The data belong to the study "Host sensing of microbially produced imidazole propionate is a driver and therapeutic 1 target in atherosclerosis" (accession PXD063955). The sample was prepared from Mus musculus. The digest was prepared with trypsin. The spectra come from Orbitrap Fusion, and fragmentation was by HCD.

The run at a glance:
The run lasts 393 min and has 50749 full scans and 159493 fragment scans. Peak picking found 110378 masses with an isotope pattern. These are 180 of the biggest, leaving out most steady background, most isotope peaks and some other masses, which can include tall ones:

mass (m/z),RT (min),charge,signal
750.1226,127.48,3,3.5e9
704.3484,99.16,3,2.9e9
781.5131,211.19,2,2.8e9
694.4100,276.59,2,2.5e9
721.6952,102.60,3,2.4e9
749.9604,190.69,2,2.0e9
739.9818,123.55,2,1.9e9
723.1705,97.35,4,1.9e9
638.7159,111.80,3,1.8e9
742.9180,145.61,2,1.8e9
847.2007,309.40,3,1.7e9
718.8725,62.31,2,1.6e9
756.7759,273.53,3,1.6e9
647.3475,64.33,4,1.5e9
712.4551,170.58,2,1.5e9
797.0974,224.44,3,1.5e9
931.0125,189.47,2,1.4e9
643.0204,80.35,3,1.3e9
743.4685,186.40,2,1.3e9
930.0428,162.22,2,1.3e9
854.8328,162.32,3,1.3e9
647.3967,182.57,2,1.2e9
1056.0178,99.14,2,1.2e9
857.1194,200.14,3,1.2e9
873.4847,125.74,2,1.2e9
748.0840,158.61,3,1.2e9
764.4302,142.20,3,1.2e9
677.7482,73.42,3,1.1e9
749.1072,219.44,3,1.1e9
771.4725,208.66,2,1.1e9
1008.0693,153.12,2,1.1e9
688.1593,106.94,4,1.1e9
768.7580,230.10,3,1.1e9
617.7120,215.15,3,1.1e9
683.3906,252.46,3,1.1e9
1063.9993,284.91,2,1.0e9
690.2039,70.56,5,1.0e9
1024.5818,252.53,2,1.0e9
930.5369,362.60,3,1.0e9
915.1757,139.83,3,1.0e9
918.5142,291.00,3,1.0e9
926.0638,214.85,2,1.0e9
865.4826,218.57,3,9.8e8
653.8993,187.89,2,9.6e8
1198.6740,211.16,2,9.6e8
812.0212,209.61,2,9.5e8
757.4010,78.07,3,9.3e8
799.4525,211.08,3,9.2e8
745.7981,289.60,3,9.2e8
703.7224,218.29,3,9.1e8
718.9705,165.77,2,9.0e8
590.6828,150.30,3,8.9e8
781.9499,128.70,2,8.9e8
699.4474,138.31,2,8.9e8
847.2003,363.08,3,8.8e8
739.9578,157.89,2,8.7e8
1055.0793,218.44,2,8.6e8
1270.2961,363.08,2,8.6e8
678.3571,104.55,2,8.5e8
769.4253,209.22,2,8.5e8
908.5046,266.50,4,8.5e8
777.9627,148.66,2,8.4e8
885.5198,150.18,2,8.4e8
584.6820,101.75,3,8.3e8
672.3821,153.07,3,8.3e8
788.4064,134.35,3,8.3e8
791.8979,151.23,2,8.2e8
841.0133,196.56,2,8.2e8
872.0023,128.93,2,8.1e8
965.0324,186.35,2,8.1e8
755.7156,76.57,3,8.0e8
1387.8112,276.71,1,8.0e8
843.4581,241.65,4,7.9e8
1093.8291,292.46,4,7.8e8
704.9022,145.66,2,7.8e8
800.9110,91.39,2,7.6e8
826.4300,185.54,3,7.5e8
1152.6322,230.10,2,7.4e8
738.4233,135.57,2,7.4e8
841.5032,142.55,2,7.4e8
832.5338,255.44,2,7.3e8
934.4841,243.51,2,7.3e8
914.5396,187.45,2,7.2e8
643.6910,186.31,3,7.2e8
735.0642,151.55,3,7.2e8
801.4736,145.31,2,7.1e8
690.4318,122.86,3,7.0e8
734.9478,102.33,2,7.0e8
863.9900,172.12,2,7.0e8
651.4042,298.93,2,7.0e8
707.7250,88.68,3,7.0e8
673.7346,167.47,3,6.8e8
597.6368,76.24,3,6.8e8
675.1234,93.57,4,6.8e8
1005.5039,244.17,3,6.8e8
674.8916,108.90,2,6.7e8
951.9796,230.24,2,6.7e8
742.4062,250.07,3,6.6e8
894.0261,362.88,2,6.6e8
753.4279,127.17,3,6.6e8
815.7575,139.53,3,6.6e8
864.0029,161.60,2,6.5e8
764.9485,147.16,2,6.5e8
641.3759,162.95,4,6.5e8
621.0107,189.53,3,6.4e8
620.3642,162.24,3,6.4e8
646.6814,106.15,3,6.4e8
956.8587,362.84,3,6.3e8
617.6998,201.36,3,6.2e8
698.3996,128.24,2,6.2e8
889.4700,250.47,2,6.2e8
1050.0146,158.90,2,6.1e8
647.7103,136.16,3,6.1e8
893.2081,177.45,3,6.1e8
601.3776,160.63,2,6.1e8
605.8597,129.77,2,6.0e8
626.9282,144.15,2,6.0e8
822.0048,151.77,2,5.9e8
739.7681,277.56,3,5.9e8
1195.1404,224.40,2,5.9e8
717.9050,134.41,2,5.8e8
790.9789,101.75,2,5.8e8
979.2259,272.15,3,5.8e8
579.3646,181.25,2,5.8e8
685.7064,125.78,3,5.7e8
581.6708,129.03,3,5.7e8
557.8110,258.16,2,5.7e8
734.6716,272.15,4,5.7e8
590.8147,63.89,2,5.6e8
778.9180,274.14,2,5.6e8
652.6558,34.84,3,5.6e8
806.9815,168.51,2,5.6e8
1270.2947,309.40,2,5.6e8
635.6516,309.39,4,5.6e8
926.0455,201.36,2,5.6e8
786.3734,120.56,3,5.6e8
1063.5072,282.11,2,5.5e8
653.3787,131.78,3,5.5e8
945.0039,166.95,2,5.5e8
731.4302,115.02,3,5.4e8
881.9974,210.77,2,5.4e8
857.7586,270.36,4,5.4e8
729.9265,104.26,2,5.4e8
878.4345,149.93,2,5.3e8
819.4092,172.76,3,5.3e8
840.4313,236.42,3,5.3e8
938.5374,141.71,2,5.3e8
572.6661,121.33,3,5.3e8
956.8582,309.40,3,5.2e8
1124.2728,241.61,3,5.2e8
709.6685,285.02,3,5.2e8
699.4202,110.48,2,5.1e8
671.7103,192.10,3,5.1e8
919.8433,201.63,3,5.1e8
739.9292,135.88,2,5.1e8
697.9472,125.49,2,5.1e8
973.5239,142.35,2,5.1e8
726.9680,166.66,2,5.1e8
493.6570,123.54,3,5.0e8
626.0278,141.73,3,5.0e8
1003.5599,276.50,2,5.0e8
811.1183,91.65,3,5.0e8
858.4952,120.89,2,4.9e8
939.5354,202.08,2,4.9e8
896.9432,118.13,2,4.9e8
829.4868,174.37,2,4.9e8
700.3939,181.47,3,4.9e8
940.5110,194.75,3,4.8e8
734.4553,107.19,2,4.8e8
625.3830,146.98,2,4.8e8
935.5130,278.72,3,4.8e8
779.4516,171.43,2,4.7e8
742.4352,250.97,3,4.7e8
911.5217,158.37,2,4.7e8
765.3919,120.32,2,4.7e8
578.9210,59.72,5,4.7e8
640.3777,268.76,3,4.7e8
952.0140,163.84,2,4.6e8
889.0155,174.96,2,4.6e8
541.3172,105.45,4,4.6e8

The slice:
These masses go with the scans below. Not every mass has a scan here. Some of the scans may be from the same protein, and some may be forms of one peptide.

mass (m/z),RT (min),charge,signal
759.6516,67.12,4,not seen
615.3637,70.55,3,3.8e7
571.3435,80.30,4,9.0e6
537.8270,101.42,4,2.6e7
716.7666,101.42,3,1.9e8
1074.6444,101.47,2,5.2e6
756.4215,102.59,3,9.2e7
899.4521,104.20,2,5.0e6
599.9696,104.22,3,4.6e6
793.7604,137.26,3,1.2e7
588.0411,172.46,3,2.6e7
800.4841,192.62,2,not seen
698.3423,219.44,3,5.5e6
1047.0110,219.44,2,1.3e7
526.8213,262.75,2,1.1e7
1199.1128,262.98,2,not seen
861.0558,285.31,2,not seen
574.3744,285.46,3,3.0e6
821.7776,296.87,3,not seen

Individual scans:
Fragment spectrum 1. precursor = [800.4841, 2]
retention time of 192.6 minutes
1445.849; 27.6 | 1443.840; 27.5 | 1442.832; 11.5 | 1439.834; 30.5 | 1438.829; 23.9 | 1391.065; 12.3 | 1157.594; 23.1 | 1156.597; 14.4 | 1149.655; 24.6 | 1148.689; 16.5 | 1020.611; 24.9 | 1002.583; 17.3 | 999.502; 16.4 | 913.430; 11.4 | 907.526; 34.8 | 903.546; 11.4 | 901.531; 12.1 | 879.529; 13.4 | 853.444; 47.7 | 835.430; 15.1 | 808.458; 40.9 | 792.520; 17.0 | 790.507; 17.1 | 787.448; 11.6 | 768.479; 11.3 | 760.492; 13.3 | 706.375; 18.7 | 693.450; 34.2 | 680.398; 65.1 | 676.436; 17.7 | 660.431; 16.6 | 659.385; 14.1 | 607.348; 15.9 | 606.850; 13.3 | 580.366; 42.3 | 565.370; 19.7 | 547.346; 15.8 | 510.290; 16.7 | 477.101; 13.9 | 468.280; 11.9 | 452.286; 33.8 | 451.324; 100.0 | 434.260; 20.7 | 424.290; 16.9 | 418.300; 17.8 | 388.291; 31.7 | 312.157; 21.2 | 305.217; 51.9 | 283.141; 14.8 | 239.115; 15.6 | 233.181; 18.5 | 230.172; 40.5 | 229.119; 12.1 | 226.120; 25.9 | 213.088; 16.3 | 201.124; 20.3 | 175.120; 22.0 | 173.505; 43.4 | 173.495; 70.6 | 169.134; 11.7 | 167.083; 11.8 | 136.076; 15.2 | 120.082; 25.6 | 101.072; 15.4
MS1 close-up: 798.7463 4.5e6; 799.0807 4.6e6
What each peak is: 101.072 (Imm-Q); 120.082 (Imm-F); 305.217 (cleaved tag); 424.290 (a1); 451.324 (y1); 452.286 (b1); 565.370 (b2); 580.366 (y2); 680.398 (b3); 693.450 (y3); 792.520 (y4); 808.458 (b4); 879.529 (a5); 903.546 (y5-17); 907.526 (b5); 1020.611 (b6); 1148.689 (y7); 1149.655 (b7)
Leading candidate: (+304.21)-FIDQVIEK(+304.21)
P(correct): 99%
Other candidates: n/a

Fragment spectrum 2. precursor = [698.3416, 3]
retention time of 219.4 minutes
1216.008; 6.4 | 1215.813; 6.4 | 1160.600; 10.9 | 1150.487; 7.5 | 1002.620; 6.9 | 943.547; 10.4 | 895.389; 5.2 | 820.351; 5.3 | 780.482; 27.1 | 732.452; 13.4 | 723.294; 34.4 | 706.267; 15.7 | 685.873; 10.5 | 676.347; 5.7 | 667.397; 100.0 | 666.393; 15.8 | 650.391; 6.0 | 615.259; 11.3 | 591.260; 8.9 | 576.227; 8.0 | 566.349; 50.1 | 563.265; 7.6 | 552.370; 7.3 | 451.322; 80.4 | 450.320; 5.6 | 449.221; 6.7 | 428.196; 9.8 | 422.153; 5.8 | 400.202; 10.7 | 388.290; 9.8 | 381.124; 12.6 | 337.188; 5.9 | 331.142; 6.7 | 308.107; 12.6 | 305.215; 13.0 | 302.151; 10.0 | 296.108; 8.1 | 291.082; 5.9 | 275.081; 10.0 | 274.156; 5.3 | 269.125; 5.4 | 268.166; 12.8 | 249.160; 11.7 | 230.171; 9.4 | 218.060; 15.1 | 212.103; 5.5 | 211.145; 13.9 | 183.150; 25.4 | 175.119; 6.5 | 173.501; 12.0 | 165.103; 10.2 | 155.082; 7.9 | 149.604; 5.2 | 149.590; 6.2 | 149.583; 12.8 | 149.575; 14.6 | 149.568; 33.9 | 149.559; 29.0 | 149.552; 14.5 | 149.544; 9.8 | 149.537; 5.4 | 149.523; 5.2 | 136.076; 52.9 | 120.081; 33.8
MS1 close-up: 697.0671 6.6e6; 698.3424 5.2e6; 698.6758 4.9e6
What each peak is: 120.081 (Imm-F); 136.076 (Imm-Y); 155.082 (internal PG); 183.150 (internal PI-28); 211.145 (internal PI); 212.103 (internal NP); 218.060 (internal GC(+57.02)); 268.166 (internal PIG); 269.125 (internal NPG); 275.081 (internal C(+57.02)N); 302.151 (internal PGF); 305.215 (cleaved tag); 308.107 (b2); 381.124 (internal GC(+57.02)Y); 422.153 (b3); 428.196 (internal PIGC(+57.02)); 451.322 (y1); 566.349 (y2); 576.227 (b5); 591.260 (internal PIGC(+57.02)Y); 667.397 (y3); 685.873 (y9(2+)); 706.267 (b6-17); 723.294 (b6); 780.482 (y4); 820.351 (b7); 943.547 (y5); 1150.487 (b10); 1160.600 (y7)
Leading candidate: FC(+57.02)NPGFPIGC(+57.02)YITDK(+304.21)
P(correct): 99%
Other candidates: n/a

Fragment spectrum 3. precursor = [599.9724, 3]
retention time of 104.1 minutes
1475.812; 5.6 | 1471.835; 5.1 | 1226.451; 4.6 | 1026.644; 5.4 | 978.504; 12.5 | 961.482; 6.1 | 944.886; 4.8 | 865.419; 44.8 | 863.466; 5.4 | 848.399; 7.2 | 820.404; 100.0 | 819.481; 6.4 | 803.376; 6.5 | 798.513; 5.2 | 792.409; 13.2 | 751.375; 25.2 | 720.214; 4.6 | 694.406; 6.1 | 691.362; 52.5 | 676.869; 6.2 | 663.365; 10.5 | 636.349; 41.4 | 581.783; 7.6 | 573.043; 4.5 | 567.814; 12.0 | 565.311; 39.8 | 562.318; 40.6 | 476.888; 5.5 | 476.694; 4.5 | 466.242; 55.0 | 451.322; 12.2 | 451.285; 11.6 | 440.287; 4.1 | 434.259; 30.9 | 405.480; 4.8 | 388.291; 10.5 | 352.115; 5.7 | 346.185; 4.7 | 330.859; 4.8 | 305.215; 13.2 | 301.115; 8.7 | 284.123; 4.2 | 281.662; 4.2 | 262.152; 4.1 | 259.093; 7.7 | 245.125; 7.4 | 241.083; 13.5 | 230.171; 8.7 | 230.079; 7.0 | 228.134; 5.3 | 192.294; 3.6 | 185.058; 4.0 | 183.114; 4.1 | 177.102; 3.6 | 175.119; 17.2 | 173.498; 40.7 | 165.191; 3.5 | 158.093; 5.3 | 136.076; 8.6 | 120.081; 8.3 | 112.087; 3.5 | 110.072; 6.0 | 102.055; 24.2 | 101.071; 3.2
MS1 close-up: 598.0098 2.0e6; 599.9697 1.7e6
What each peak is: 101.071 (Imm-Q); 102.055 (Imm-E); 112.087 (Imm-R-17); 120.081 (Imm-F); 158.093 (y1-17); 175.119 (y1); 228.134 (internal LN); 230.079 (internal ND); 241.083 (internal EE-18); 245.125 (y2-17); 259.093 (internal EE); 262.152 (y2); 301.115 (internal NDA); 305.215 (cleaved tag); 434.259 (b1); 466.242 (y4); 562.318 (b2); 565.311 (y5); 636.349 (y6); 663.365 (a3); 691.362 (b3); 751.375 (y7); 792.409 (a4); 803.376 (b4-17); 820.404 (b4); 848.399 (y8-17); 865.419 (y8); 961.482 (y9-17); 978.504 (y9)
Leading candidate: (+304.21)-EQEELNDAVGFSR
P(correct): 99%
Other candidates: n/a

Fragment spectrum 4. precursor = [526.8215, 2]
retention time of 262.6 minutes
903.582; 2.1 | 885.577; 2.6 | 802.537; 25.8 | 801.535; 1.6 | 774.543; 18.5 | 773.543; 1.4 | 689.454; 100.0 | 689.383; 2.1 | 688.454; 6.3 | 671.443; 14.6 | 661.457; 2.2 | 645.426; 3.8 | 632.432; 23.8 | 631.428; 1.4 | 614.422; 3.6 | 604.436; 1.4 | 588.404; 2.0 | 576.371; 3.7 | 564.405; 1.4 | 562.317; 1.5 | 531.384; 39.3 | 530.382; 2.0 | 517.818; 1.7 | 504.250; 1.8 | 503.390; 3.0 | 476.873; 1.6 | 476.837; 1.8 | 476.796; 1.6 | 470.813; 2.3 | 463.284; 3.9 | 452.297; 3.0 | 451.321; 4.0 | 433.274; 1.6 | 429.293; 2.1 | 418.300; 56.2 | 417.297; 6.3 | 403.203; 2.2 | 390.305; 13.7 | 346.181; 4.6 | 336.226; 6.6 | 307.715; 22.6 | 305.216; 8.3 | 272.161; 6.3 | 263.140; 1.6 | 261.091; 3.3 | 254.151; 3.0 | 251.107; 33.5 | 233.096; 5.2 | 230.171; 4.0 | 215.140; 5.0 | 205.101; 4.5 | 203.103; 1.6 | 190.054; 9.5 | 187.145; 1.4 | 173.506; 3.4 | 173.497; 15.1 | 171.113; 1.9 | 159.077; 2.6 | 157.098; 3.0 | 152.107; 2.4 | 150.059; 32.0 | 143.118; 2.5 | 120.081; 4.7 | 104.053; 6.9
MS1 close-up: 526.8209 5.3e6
What each peak is: 104.053 (Imm-M); 143.118 (internal GL-28); 150.059 (y1); 159.077 (internal TG); 171.113 (internal GL); 187.145 (internal IT-28); 215.140 (internal IT); 233.096 (y2-18); 251.107 (y2); 254.151 (internal ITG-18); 272.161 (internal ITG); 305.216 (cleaved tag); 346.181 (y3-18); 390.305 (a1); 403.203 (y4-18); 418.300 (b1); 503.390 (a2); 504.250 (y5-18); 517.818 (prec-18(2+)); 531.384 (b2); 604.436 (a3); 614.422 (b3-18); 632.432 (b3); 661.457 (a4); 671.443 (b4-18); 689.454 (b4); 774.543 (a5); 802.537 (b5); 885.577 (b6-18); 903.582 (b6)
Leading candidate: (+304.21)-LITGLTM
P(correct): 85%
Other candidates: (+304.21)-LLTGLTM 10%

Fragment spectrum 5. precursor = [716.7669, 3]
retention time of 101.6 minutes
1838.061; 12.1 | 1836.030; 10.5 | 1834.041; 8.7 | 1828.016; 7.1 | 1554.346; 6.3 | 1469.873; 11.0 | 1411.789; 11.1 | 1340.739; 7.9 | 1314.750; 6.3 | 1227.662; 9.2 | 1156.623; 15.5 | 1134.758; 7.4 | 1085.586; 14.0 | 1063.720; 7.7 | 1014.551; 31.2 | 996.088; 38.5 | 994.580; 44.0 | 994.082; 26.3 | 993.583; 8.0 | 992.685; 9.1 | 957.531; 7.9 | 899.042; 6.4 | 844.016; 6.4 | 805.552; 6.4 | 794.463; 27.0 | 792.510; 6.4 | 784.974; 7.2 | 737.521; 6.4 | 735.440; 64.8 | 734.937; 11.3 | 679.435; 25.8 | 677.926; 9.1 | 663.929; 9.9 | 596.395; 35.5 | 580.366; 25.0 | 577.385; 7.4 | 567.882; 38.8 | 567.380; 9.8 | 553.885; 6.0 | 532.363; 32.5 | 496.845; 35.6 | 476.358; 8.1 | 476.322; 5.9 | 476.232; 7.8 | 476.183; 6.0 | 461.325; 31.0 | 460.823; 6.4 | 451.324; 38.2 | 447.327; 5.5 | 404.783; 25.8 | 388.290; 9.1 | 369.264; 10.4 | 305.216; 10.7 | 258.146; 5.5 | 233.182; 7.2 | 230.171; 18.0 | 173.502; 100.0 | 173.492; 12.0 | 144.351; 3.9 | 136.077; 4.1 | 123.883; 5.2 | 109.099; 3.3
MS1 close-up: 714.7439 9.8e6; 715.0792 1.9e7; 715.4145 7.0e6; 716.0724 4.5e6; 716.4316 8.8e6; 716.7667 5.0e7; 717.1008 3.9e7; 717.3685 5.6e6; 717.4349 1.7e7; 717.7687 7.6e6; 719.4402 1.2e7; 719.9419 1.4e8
What each peak is: 136.077 (Imm-Y); 305.216 (cleaved tag); 369.264 (b1(2+)); 404.783 (b2(2+)); 451.324 (y1); 461.325 (b3(2+)); 496.845 (b4(2+)); 532.363 (b5(2+)); 567.882 (b6(2+)); 580.366 (y2); 596.395 (b7(2+)); 677.926 (b8(2+)); 679.435 (y3); 735.440 (b9(2+)); 737.521 (b1); 784.974 (b10(2+)); 794.463 (y4); 957.531 (y5); 992.685 (b4); 1014.551 (y6); 1063.720 (b5); 1085.586 (y7); 1134.758 (b6); 1156.623 (y8); 1227.662 (y9); 1340.739 (y10); 1411.789 (y11); 1469.873 (b9)
Leading candidate: (+304.21)-K(+304.21)ALAAAGYDVEK(+304.21)
P(correct): 99%
Other candidates: n/a

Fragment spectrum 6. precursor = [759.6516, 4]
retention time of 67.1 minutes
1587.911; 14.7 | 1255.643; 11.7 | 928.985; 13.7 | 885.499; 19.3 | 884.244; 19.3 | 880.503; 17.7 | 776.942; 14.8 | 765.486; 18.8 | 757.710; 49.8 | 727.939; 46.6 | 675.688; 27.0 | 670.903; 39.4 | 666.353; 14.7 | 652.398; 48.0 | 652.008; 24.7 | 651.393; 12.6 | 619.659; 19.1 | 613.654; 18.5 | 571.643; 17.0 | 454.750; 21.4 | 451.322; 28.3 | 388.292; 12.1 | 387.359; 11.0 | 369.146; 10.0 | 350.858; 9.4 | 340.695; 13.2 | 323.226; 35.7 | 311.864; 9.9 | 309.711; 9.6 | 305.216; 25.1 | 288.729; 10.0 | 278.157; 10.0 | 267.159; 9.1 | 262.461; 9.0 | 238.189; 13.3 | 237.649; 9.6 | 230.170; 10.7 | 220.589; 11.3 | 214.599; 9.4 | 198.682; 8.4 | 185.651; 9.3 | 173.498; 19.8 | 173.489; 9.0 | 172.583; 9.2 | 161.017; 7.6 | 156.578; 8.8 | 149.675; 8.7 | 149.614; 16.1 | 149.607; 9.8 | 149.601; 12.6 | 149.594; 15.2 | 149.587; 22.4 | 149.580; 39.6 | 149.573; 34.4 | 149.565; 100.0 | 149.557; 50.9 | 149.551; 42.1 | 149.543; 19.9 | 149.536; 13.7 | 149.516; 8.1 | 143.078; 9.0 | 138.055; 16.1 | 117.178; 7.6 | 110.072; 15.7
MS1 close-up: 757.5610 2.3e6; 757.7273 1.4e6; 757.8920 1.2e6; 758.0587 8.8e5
What each peak is: 110.072 (Imm-H); 305.216 (cleaved tag); 340.695 (b3(2+)); 451.322 (y1); 454.750 (b5(2+)); 571.643 (b9(3+)); 619.659 (b11(3+)); 652.008 (b12(3+)); 652.398 (y3); 670.903 (b6(2+)); 675.688 (b13(3+)); 757.710 (b15(3+)); 765.486 (y4); 776.942 (b8(2+)); 880.503 (y5); 928.985 (b11(2+))
Leading candidate: (+304.21)-HTHIDK(+304.21)PDC(+57.02)SGPAMDISNK(+304.21)
P(correct): 99%
Other candidates: n/a

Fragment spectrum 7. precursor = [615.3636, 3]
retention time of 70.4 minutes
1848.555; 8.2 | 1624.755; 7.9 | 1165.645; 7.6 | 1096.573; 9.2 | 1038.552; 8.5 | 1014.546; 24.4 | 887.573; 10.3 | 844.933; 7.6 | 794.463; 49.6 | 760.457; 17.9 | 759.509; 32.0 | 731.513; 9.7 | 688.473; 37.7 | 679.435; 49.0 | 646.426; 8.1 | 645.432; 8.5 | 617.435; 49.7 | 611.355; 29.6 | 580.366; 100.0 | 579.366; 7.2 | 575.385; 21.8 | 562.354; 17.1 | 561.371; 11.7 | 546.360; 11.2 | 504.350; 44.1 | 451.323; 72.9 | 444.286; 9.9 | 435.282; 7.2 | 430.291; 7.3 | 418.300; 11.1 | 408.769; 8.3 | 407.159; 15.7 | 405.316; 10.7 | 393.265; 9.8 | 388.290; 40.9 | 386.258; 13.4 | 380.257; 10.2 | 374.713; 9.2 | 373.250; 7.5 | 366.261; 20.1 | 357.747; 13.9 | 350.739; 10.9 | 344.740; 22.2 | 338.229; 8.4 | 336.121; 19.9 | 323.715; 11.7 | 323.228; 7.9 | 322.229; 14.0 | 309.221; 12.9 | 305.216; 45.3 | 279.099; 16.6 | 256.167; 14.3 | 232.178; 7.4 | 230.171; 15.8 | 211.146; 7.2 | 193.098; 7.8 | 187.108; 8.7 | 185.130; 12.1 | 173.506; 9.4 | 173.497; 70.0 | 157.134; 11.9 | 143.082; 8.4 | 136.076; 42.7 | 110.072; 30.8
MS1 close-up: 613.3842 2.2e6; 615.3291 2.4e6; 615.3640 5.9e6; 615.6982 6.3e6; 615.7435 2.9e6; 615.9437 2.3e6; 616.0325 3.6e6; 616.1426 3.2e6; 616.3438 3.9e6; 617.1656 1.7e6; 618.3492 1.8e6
Compared with scan 5, the neutral mass is about 304.21 Da lighter. Recurring here: scan 5's y1, y2, y3, y4 and y6. Shifted by that mass, divided by the ion's charge: that scan's b3(2+) to 309.221, b4 to 688.473, b4(2+) to 344.740, b5 to 759.509, b5(2+) to 380.257.
What each peak is: 136.076 (Imm-Y); 143.082 (internal AA); 157.134 (internal AL-28); 185.130 (internal AL); 256.167 (internal ALA); 279.099 (internal YD); 305.216 (cleaved tag); 309.221 (b3(2+)); 336.121 (internal GYD); 344.740 (b4(2+)); 380.257 (b5(2+)); 405.316 (a1); 407.159 (internal AGYD); 435.282 (b7-18(2+)); 444.286 (b7(2+)); 451.323 (y1); 504.350 (b2); 562.354 (y2-18); 580.366 (y2); 617.435 (b3); 679.435 (y3); 688.473 (b4); 731.513 (a5); 759.509 (b5); 794.463 (y4); 887.573 (b7); 1014.546 (y6)
Leading candidate: K(+304.21)ALAAAGYDVEK(+304.21)
P(correct): 95%
Other candidates: n/a

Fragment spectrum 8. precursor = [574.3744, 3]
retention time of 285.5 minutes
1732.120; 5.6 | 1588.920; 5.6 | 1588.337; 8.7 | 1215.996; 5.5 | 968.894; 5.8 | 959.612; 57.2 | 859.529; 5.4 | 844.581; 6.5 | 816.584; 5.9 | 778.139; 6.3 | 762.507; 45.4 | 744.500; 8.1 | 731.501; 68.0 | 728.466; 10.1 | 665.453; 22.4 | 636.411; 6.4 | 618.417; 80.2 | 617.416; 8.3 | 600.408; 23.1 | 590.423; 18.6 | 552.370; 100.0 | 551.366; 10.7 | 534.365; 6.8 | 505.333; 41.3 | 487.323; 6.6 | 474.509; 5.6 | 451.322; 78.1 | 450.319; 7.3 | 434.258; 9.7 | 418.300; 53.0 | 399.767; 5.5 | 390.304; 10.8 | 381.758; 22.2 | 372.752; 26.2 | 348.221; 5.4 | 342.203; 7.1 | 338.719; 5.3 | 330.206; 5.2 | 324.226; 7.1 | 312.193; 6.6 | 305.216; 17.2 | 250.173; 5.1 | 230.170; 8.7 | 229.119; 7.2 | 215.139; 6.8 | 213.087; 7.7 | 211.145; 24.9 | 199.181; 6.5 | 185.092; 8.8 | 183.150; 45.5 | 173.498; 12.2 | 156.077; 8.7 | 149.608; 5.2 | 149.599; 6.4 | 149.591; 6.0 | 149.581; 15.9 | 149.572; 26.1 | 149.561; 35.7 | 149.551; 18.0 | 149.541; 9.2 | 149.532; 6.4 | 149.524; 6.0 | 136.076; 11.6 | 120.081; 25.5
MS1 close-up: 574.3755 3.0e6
What each peak is: 183.150 (internal PL-28); 185.092 (internal DP-28); 211.145 (internal PL); 213.087 (internal DP); 215.139 (internal LT); 229.119 (internal LD); 305.216 (cleaved tag); 312.193 (internal PLT); 324.226 (y3-18(2+)); 342.203 (internal ILD); 372.752 (y4-18(2+)); 381.758 (y4(2+)); 390.304 (a1); 418.300 (b1); 451.322 (y1); 487.323 (b2-18); 505.333 (b2); 552.370 (y2); 590.423 (a3); 600.408 (b3-18); 618.417 (b3); 665.453 (y3); 731.501 (b4); 744.500 (y4-18); 762.507 (y4); 844.581 (b5); 859.529 (y5-18); 959.612 (b6)
Leading candidate: (+304.21)-ISIILDPLTK(+304.21)
P(correct): 99%
Other candidates: n/a

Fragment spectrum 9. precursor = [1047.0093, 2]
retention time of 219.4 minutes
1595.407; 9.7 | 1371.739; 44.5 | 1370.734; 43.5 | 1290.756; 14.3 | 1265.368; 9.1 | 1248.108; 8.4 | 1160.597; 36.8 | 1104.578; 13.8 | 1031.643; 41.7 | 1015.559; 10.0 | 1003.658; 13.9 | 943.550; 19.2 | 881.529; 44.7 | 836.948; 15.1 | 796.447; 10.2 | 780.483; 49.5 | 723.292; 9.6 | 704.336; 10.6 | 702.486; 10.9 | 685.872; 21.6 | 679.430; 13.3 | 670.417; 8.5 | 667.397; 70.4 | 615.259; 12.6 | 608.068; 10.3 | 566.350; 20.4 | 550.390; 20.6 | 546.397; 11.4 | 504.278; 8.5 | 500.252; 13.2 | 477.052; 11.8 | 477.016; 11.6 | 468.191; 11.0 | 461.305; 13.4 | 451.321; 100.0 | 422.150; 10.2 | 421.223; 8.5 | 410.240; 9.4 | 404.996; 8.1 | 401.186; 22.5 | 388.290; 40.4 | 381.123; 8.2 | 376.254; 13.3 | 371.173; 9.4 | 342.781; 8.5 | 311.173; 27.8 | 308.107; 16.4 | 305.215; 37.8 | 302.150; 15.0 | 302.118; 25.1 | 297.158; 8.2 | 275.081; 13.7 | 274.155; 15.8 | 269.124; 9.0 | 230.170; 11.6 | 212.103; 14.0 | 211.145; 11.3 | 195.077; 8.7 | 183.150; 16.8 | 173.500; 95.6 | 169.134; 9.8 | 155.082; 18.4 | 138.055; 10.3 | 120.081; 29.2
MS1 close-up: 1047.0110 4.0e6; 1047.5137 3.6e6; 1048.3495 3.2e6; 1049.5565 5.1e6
The same neutral mass as scan 2, at another charge and at about the same time. Shared peaks include that scan's b6, y1, y2, y3, y4, y5, y7 and y9(2+).
What each peak is: 120.081 (Imm-F); 269.124 (internal NPG); 302.150 (internal PGF); 305.215 (cleaved tag); 308.107 (b2); 381.123 (internal GC(+57.02)Y); 422.150 (b3); 451.321 (y1); 566.350 (y2); 667.397 (y3); 685.872 (y9(2+)); 723.292 (b6); 780.483 (y4); 943.550 (y5); 1160.597 (y7); 1370.734 (y9); 1371.739 (y9+i)
Leading candidate: FC(+57.02)NPGFPIGC(+57.02)YITDK(+304.21)
P(correct): 99%
Other candidates: n/a

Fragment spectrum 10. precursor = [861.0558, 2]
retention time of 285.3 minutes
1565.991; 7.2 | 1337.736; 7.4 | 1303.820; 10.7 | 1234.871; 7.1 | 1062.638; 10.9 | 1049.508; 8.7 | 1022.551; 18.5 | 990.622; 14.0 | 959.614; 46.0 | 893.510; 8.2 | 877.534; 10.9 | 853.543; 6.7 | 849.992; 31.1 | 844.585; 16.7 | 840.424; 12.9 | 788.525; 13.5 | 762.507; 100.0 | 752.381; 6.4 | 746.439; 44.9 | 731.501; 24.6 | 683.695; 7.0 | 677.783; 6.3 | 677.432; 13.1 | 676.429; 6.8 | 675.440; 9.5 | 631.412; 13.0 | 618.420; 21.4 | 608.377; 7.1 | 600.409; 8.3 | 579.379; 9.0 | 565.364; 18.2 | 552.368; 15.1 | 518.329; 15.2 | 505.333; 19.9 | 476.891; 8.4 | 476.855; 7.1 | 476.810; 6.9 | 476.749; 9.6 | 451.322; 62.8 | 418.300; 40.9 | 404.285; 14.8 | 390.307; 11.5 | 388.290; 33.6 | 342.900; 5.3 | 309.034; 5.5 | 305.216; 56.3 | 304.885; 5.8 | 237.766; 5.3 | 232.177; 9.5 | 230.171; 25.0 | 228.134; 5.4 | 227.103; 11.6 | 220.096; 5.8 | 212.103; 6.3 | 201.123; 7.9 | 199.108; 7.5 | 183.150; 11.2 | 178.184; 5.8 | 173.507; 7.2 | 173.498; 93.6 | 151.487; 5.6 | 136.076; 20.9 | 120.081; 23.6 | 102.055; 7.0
Same neutral mass as scan 8, at another charge and at about the same time. Shared peaks include scan 8's b2, b3, b4, b5, b6, y1, y2 and y4.
What each peak is: 305.216 (cleaved tag); 390.307 (a1); 418.300 (b1); 451.322 (y1); 505.333 (b2); 552.368 (y2); 600.409 (b3-18); 618.420 (b3); 731.501 (b4); 762.507 (y4); 844.585 (b5); 877.534 (y5); 959.614 (b6); 990.622 (y6); 1303.820 (y9)
Leading candidate: (+304.21)-ISIILDPLTK(+304.21)
P(correct): 99%
Other candidates: n/a

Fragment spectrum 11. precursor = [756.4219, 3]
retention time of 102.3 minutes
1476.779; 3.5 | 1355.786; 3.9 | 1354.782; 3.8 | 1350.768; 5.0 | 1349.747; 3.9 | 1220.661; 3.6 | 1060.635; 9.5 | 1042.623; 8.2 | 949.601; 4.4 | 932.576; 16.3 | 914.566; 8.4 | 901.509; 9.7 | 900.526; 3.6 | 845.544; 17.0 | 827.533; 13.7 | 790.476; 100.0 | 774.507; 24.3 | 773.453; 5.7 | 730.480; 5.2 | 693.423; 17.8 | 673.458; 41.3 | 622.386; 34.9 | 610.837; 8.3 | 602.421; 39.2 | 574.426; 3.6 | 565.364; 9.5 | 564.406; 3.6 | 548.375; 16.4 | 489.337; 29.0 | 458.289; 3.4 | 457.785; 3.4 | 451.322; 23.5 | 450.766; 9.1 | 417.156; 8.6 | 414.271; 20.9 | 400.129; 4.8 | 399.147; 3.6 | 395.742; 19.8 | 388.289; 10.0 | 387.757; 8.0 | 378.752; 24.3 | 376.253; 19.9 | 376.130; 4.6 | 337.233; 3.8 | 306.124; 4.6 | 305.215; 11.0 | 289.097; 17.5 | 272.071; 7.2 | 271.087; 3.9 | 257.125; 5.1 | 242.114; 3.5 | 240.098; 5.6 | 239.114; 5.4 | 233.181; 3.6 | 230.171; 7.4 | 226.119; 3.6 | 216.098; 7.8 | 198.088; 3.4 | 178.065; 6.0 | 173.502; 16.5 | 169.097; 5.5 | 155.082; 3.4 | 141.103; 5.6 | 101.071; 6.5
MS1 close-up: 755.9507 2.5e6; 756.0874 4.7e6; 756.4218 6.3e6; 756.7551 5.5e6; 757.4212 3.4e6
What each peak is: no assignments
Leading candidate: no confident match
A peptide near this m/z would explain some peaks: (+304.21)-ALLATASQC(+57.02)QQPAGNK(+304.21)/3 at m/z 756.09, with 451.322 (y1); 489.337 (b2); 565.364 (y2); 602.421 (b3); 622.386 (y3); 673.458 (b4); 693.423 (y4); 774.507 (b5); 790.476 (y5); 845.544 (b6); 932.576 (b7); 1060.635 (b8); 1220.661 (b9); 1476.779 (b11)

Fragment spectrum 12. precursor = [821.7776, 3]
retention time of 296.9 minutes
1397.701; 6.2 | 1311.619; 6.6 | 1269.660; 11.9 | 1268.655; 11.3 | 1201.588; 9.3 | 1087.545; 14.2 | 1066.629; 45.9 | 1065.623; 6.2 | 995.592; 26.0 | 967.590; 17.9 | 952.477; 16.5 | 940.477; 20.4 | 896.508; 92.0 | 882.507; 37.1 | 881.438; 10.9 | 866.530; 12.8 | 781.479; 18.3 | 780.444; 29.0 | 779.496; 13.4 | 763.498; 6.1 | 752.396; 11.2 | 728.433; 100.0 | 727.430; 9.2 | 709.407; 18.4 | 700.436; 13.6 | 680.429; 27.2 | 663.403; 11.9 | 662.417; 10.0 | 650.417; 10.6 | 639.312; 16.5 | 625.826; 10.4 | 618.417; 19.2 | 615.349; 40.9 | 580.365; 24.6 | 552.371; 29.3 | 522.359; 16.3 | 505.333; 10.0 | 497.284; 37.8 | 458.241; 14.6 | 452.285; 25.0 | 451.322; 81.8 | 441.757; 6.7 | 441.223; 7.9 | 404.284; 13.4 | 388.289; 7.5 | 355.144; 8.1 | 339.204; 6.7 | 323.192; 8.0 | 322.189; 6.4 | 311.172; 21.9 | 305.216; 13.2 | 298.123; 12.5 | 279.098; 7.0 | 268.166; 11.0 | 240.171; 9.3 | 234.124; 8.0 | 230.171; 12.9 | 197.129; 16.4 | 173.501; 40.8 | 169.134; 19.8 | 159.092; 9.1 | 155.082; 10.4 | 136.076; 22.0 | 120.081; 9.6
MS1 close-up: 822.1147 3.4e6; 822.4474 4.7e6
What each peak is: 120.081 (Imm-F); 136.076 (Imm-Y); 155.082 (internal PG); 169.134 (internal PV-28); 197.129 (internal PV); 268.166 (internal LPG); 305.216 (cleaved tag); 311.172 (internal PVN); 339.204 (internal PGLA); 451.322 (y1); 452.285 (b1); 458.241 (internal PVNF); 580.365 (y2); 615.349 (b2); 700.436 (a3); 709.407 (y3); 728.433 (b3); 780.444 (y4); 882.507 (b5); 940.477 (y5); 967.590 (a6); 995.592 (b6); 1066.629 (b7); 1087.545 (y6); 1201.588 (y7); 1397.701 (y9)
Leading candidate: (+304.21)-FYLPGLAPVNFC(+57.02)AEEK(+304.21)
P(correct): 99%
Other candidates: n/a

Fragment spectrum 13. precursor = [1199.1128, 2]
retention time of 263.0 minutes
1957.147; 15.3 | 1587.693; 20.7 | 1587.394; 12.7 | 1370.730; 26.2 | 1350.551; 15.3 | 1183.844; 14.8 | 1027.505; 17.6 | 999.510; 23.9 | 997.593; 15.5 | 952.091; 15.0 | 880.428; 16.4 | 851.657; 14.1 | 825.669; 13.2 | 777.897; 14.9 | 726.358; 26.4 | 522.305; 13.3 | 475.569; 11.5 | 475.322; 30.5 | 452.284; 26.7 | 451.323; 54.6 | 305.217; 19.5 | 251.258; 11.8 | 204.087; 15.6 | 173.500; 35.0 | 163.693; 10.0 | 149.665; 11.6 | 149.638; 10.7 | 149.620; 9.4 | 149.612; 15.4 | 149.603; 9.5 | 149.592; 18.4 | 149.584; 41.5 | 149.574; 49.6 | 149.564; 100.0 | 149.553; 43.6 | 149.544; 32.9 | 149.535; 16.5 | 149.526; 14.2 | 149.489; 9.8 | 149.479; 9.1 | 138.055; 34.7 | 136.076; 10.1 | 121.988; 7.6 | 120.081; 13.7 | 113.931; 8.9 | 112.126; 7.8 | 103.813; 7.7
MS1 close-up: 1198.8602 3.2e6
Against scan 9, this peptide measures about 304.21 Da heavier. The peaks in common include that scan's y1 and y9. Shifted by that mass: scan 9's b3 to 726.358, b6 to 1027.505.
What each peak is: 120.081 (Imm-F); 136.076 (Imm-Y); 305.217 (cleaved tag); 451.323 (y1); 452.284 (b1); 726.358 (b3); 880.428 (b5); 999.510 (a6); 1027.505 (b6); 1370.730 (y9)
Leading candidate: (+304.21)-FC(+57.02)NPGFPIGC(+57.02)YITDK(+304.21)
P(correct): 90%
Other candidates: n/a

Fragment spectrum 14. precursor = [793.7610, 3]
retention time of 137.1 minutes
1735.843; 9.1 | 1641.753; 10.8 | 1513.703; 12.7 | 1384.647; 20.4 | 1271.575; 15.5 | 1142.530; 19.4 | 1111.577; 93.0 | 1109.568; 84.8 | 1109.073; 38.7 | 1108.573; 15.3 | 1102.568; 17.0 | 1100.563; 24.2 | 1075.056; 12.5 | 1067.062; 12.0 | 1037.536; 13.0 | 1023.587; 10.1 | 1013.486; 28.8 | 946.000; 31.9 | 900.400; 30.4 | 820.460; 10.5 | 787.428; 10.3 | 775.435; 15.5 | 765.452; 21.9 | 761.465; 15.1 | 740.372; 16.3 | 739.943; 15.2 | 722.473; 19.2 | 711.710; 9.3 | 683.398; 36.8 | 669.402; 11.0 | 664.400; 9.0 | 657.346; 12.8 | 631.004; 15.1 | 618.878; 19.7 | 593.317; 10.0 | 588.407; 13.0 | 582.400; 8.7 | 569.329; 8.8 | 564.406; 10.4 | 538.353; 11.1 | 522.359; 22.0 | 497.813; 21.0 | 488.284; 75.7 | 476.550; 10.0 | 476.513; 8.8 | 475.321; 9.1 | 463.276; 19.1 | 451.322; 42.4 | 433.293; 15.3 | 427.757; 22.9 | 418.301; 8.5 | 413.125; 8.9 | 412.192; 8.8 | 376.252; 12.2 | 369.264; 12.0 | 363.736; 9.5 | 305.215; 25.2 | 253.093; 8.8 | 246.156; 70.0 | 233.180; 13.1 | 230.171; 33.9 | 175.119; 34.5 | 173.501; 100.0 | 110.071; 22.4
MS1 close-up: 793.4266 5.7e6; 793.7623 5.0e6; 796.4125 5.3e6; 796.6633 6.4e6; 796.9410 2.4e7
What each peak is: 110.071 (Imm-H); 175.119 (y1); 246.156 (y2); 305.215 (cleaved tag); 369.264 (b1(2+)); 413.125 (internal C(+57.02)HD); 433.293 (b2(2+)); 488.284 (y4); 497.813 (b3(2+)); 618.878 (b5(2+)); 683.398 (b6(2+)); 739.943 (b7(2+)); 740.372 (y6); 787.428 (prec-18(3+)); 900.400 (y7); 946.000 (b10(2+)); 1013.486 (y8); 1067.062 (b12(2+)); 1142.530 (y9); 1271.575 (y10); 1384.647 (y11); 1513.703 (y12); 1641.753 (y13)
Leading candidate: (+304.21)-K(+304.21)QELEEIC(+57.02)HDLEAR via the M+1 peak
P(correct): 90%
Other candidates: n/a

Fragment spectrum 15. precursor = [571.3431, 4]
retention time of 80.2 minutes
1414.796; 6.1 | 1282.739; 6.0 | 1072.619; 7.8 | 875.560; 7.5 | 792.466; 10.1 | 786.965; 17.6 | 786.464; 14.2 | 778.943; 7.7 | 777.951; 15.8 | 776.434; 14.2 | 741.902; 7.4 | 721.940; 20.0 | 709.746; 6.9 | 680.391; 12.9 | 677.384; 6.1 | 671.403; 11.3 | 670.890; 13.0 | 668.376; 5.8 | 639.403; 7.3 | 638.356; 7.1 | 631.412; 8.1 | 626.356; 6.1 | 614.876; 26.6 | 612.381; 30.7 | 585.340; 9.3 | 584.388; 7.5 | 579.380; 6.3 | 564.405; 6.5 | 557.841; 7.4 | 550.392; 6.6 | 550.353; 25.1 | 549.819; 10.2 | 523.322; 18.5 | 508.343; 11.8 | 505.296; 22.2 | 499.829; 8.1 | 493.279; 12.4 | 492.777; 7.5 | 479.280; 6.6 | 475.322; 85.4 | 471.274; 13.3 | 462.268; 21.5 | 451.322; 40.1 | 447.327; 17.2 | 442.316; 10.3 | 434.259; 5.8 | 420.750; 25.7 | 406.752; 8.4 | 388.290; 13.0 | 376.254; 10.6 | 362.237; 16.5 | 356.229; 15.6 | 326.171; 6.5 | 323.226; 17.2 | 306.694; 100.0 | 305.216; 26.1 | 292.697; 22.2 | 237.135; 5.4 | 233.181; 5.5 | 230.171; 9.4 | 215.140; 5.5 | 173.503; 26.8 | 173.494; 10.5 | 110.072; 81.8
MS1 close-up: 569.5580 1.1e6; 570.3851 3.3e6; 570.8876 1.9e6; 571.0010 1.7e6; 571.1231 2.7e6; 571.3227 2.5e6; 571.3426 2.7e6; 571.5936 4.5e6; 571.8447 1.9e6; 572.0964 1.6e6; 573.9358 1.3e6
What each peak is: 110.072 (Imm-H); 215.140 (internal TL); 237.135 (internal HV); 305.216 (cleaved tag); 306.694 (b3(2+)); 356.229 (b4(2+)); 362.237 (b1); 420.750 (b5(2+)); 442.316 (y2(2+)); 447.327 (a2); 451.322 (y1); 462.268 (b6-18(2+)); 471.274 (b6(2+)); 475.322 (b2); 499.829 (y3(2+)); 550.353 (y4(2+)); 584.388 (a3); 612.381 (b3); 614.876 (y5(2+)); 721.940 (y7(2+)); 777.951 (y8-17(2+)); 786.464 (y8(2+)); 786.965 (y8(2+)+i)
Leading candidate: (+304.21)-GIHVETLETDK(+304.21)K(+304.21)
P(correct): 99%
Other candidates: n/a

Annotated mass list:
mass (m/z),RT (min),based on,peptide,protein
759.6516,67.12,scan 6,(+304.21)-HTHIDK(+304.21)PDC(+57.02)SGPAMDISNK(+304.21),Tm9sf2
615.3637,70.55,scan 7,K(+304.21)ALAAAGYDVEK(+304.21),H1-4 (or a close relative)
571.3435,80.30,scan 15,(+304.21)-GIHVETLETDK(+304.21)K(+304.21),Parn
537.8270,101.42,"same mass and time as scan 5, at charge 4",(+304.21)-K(+304.21)ALAAAGYDVEK(+304.21),H1-4 (or a close relative)
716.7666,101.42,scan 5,(+304.21)-K(+304.21)ALAAAGYDVEK(+304.21),H1-4 (or a close relative)
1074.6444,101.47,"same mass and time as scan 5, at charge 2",(+304.21)-K(+304.21)ALAAAGYDVEK(+304.21),H1-4 (or a close relative)
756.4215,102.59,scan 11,unlabelled,-
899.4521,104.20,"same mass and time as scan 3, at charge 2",(+304.21)-EQEELNDAVGFSR,Parn
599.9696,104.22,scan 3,(+304.21)-EQEELNDAVGFSR,Parn
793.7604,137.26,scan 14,(+304.21)-K(+304.21)QELEEIC(+57.02)HDLEAR via the M+1 peak,Myh9
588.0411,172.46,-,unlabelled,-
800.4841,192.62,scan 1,(+304.21)-FIDQVIEK(+304.21),Parn
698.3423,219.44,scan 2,FC(+57.02)NPGFPIGC(+57.02)YITDK(+304.21),Tm9sf2
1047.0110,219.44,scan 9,FC(+57.02)NPGFPIGC(+57.02)YITDK(+304.21),Tm9sf2
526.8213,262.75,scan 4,(+304.21)-LITGLTM,Mtnd4 (or a close relative)
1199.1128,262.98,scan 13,(+304.21)-FC(+57.02)NPGFPIGC(+57.02)YITDK(+304.21),Tm9sf2
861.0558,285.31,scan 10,(+304.21)-ISIILDPLTK(+304.21),Mtnd4
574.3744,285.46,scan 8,(+304.21)-ISIILDPLTK(+304.21),Mtnd4
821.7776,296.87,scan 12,(+304.21)-FYLPGLAPVNFC(+57.02)AEEK(+304.21),Tm9sf2

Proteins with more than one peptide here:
- Scans 1, 3 and 15: 3 peptides of Poly(A)-specific ribonuclease PARN (Parn, Q8VDG3). These scans cover residues 173-180, 217-228 and 253-265 of its 624 residues.
- Scans 2, 6, 9, 12 and 13: 3 peptides of Transmembrane 9 superfamily member 2 (Tm9sf2, P58021). These scans cover residues 36-51, 172-186 and 241-259 of its 662 residues.
- Scans 4, 8 and 10: 2 peptides of NADH-ubiquinone oxidoreductase chain 4 (Mtnd4, P03911). These scans cover residues 246-255 and 453-459 of its 459 residues. 1 of the peptides could also come from a close relative.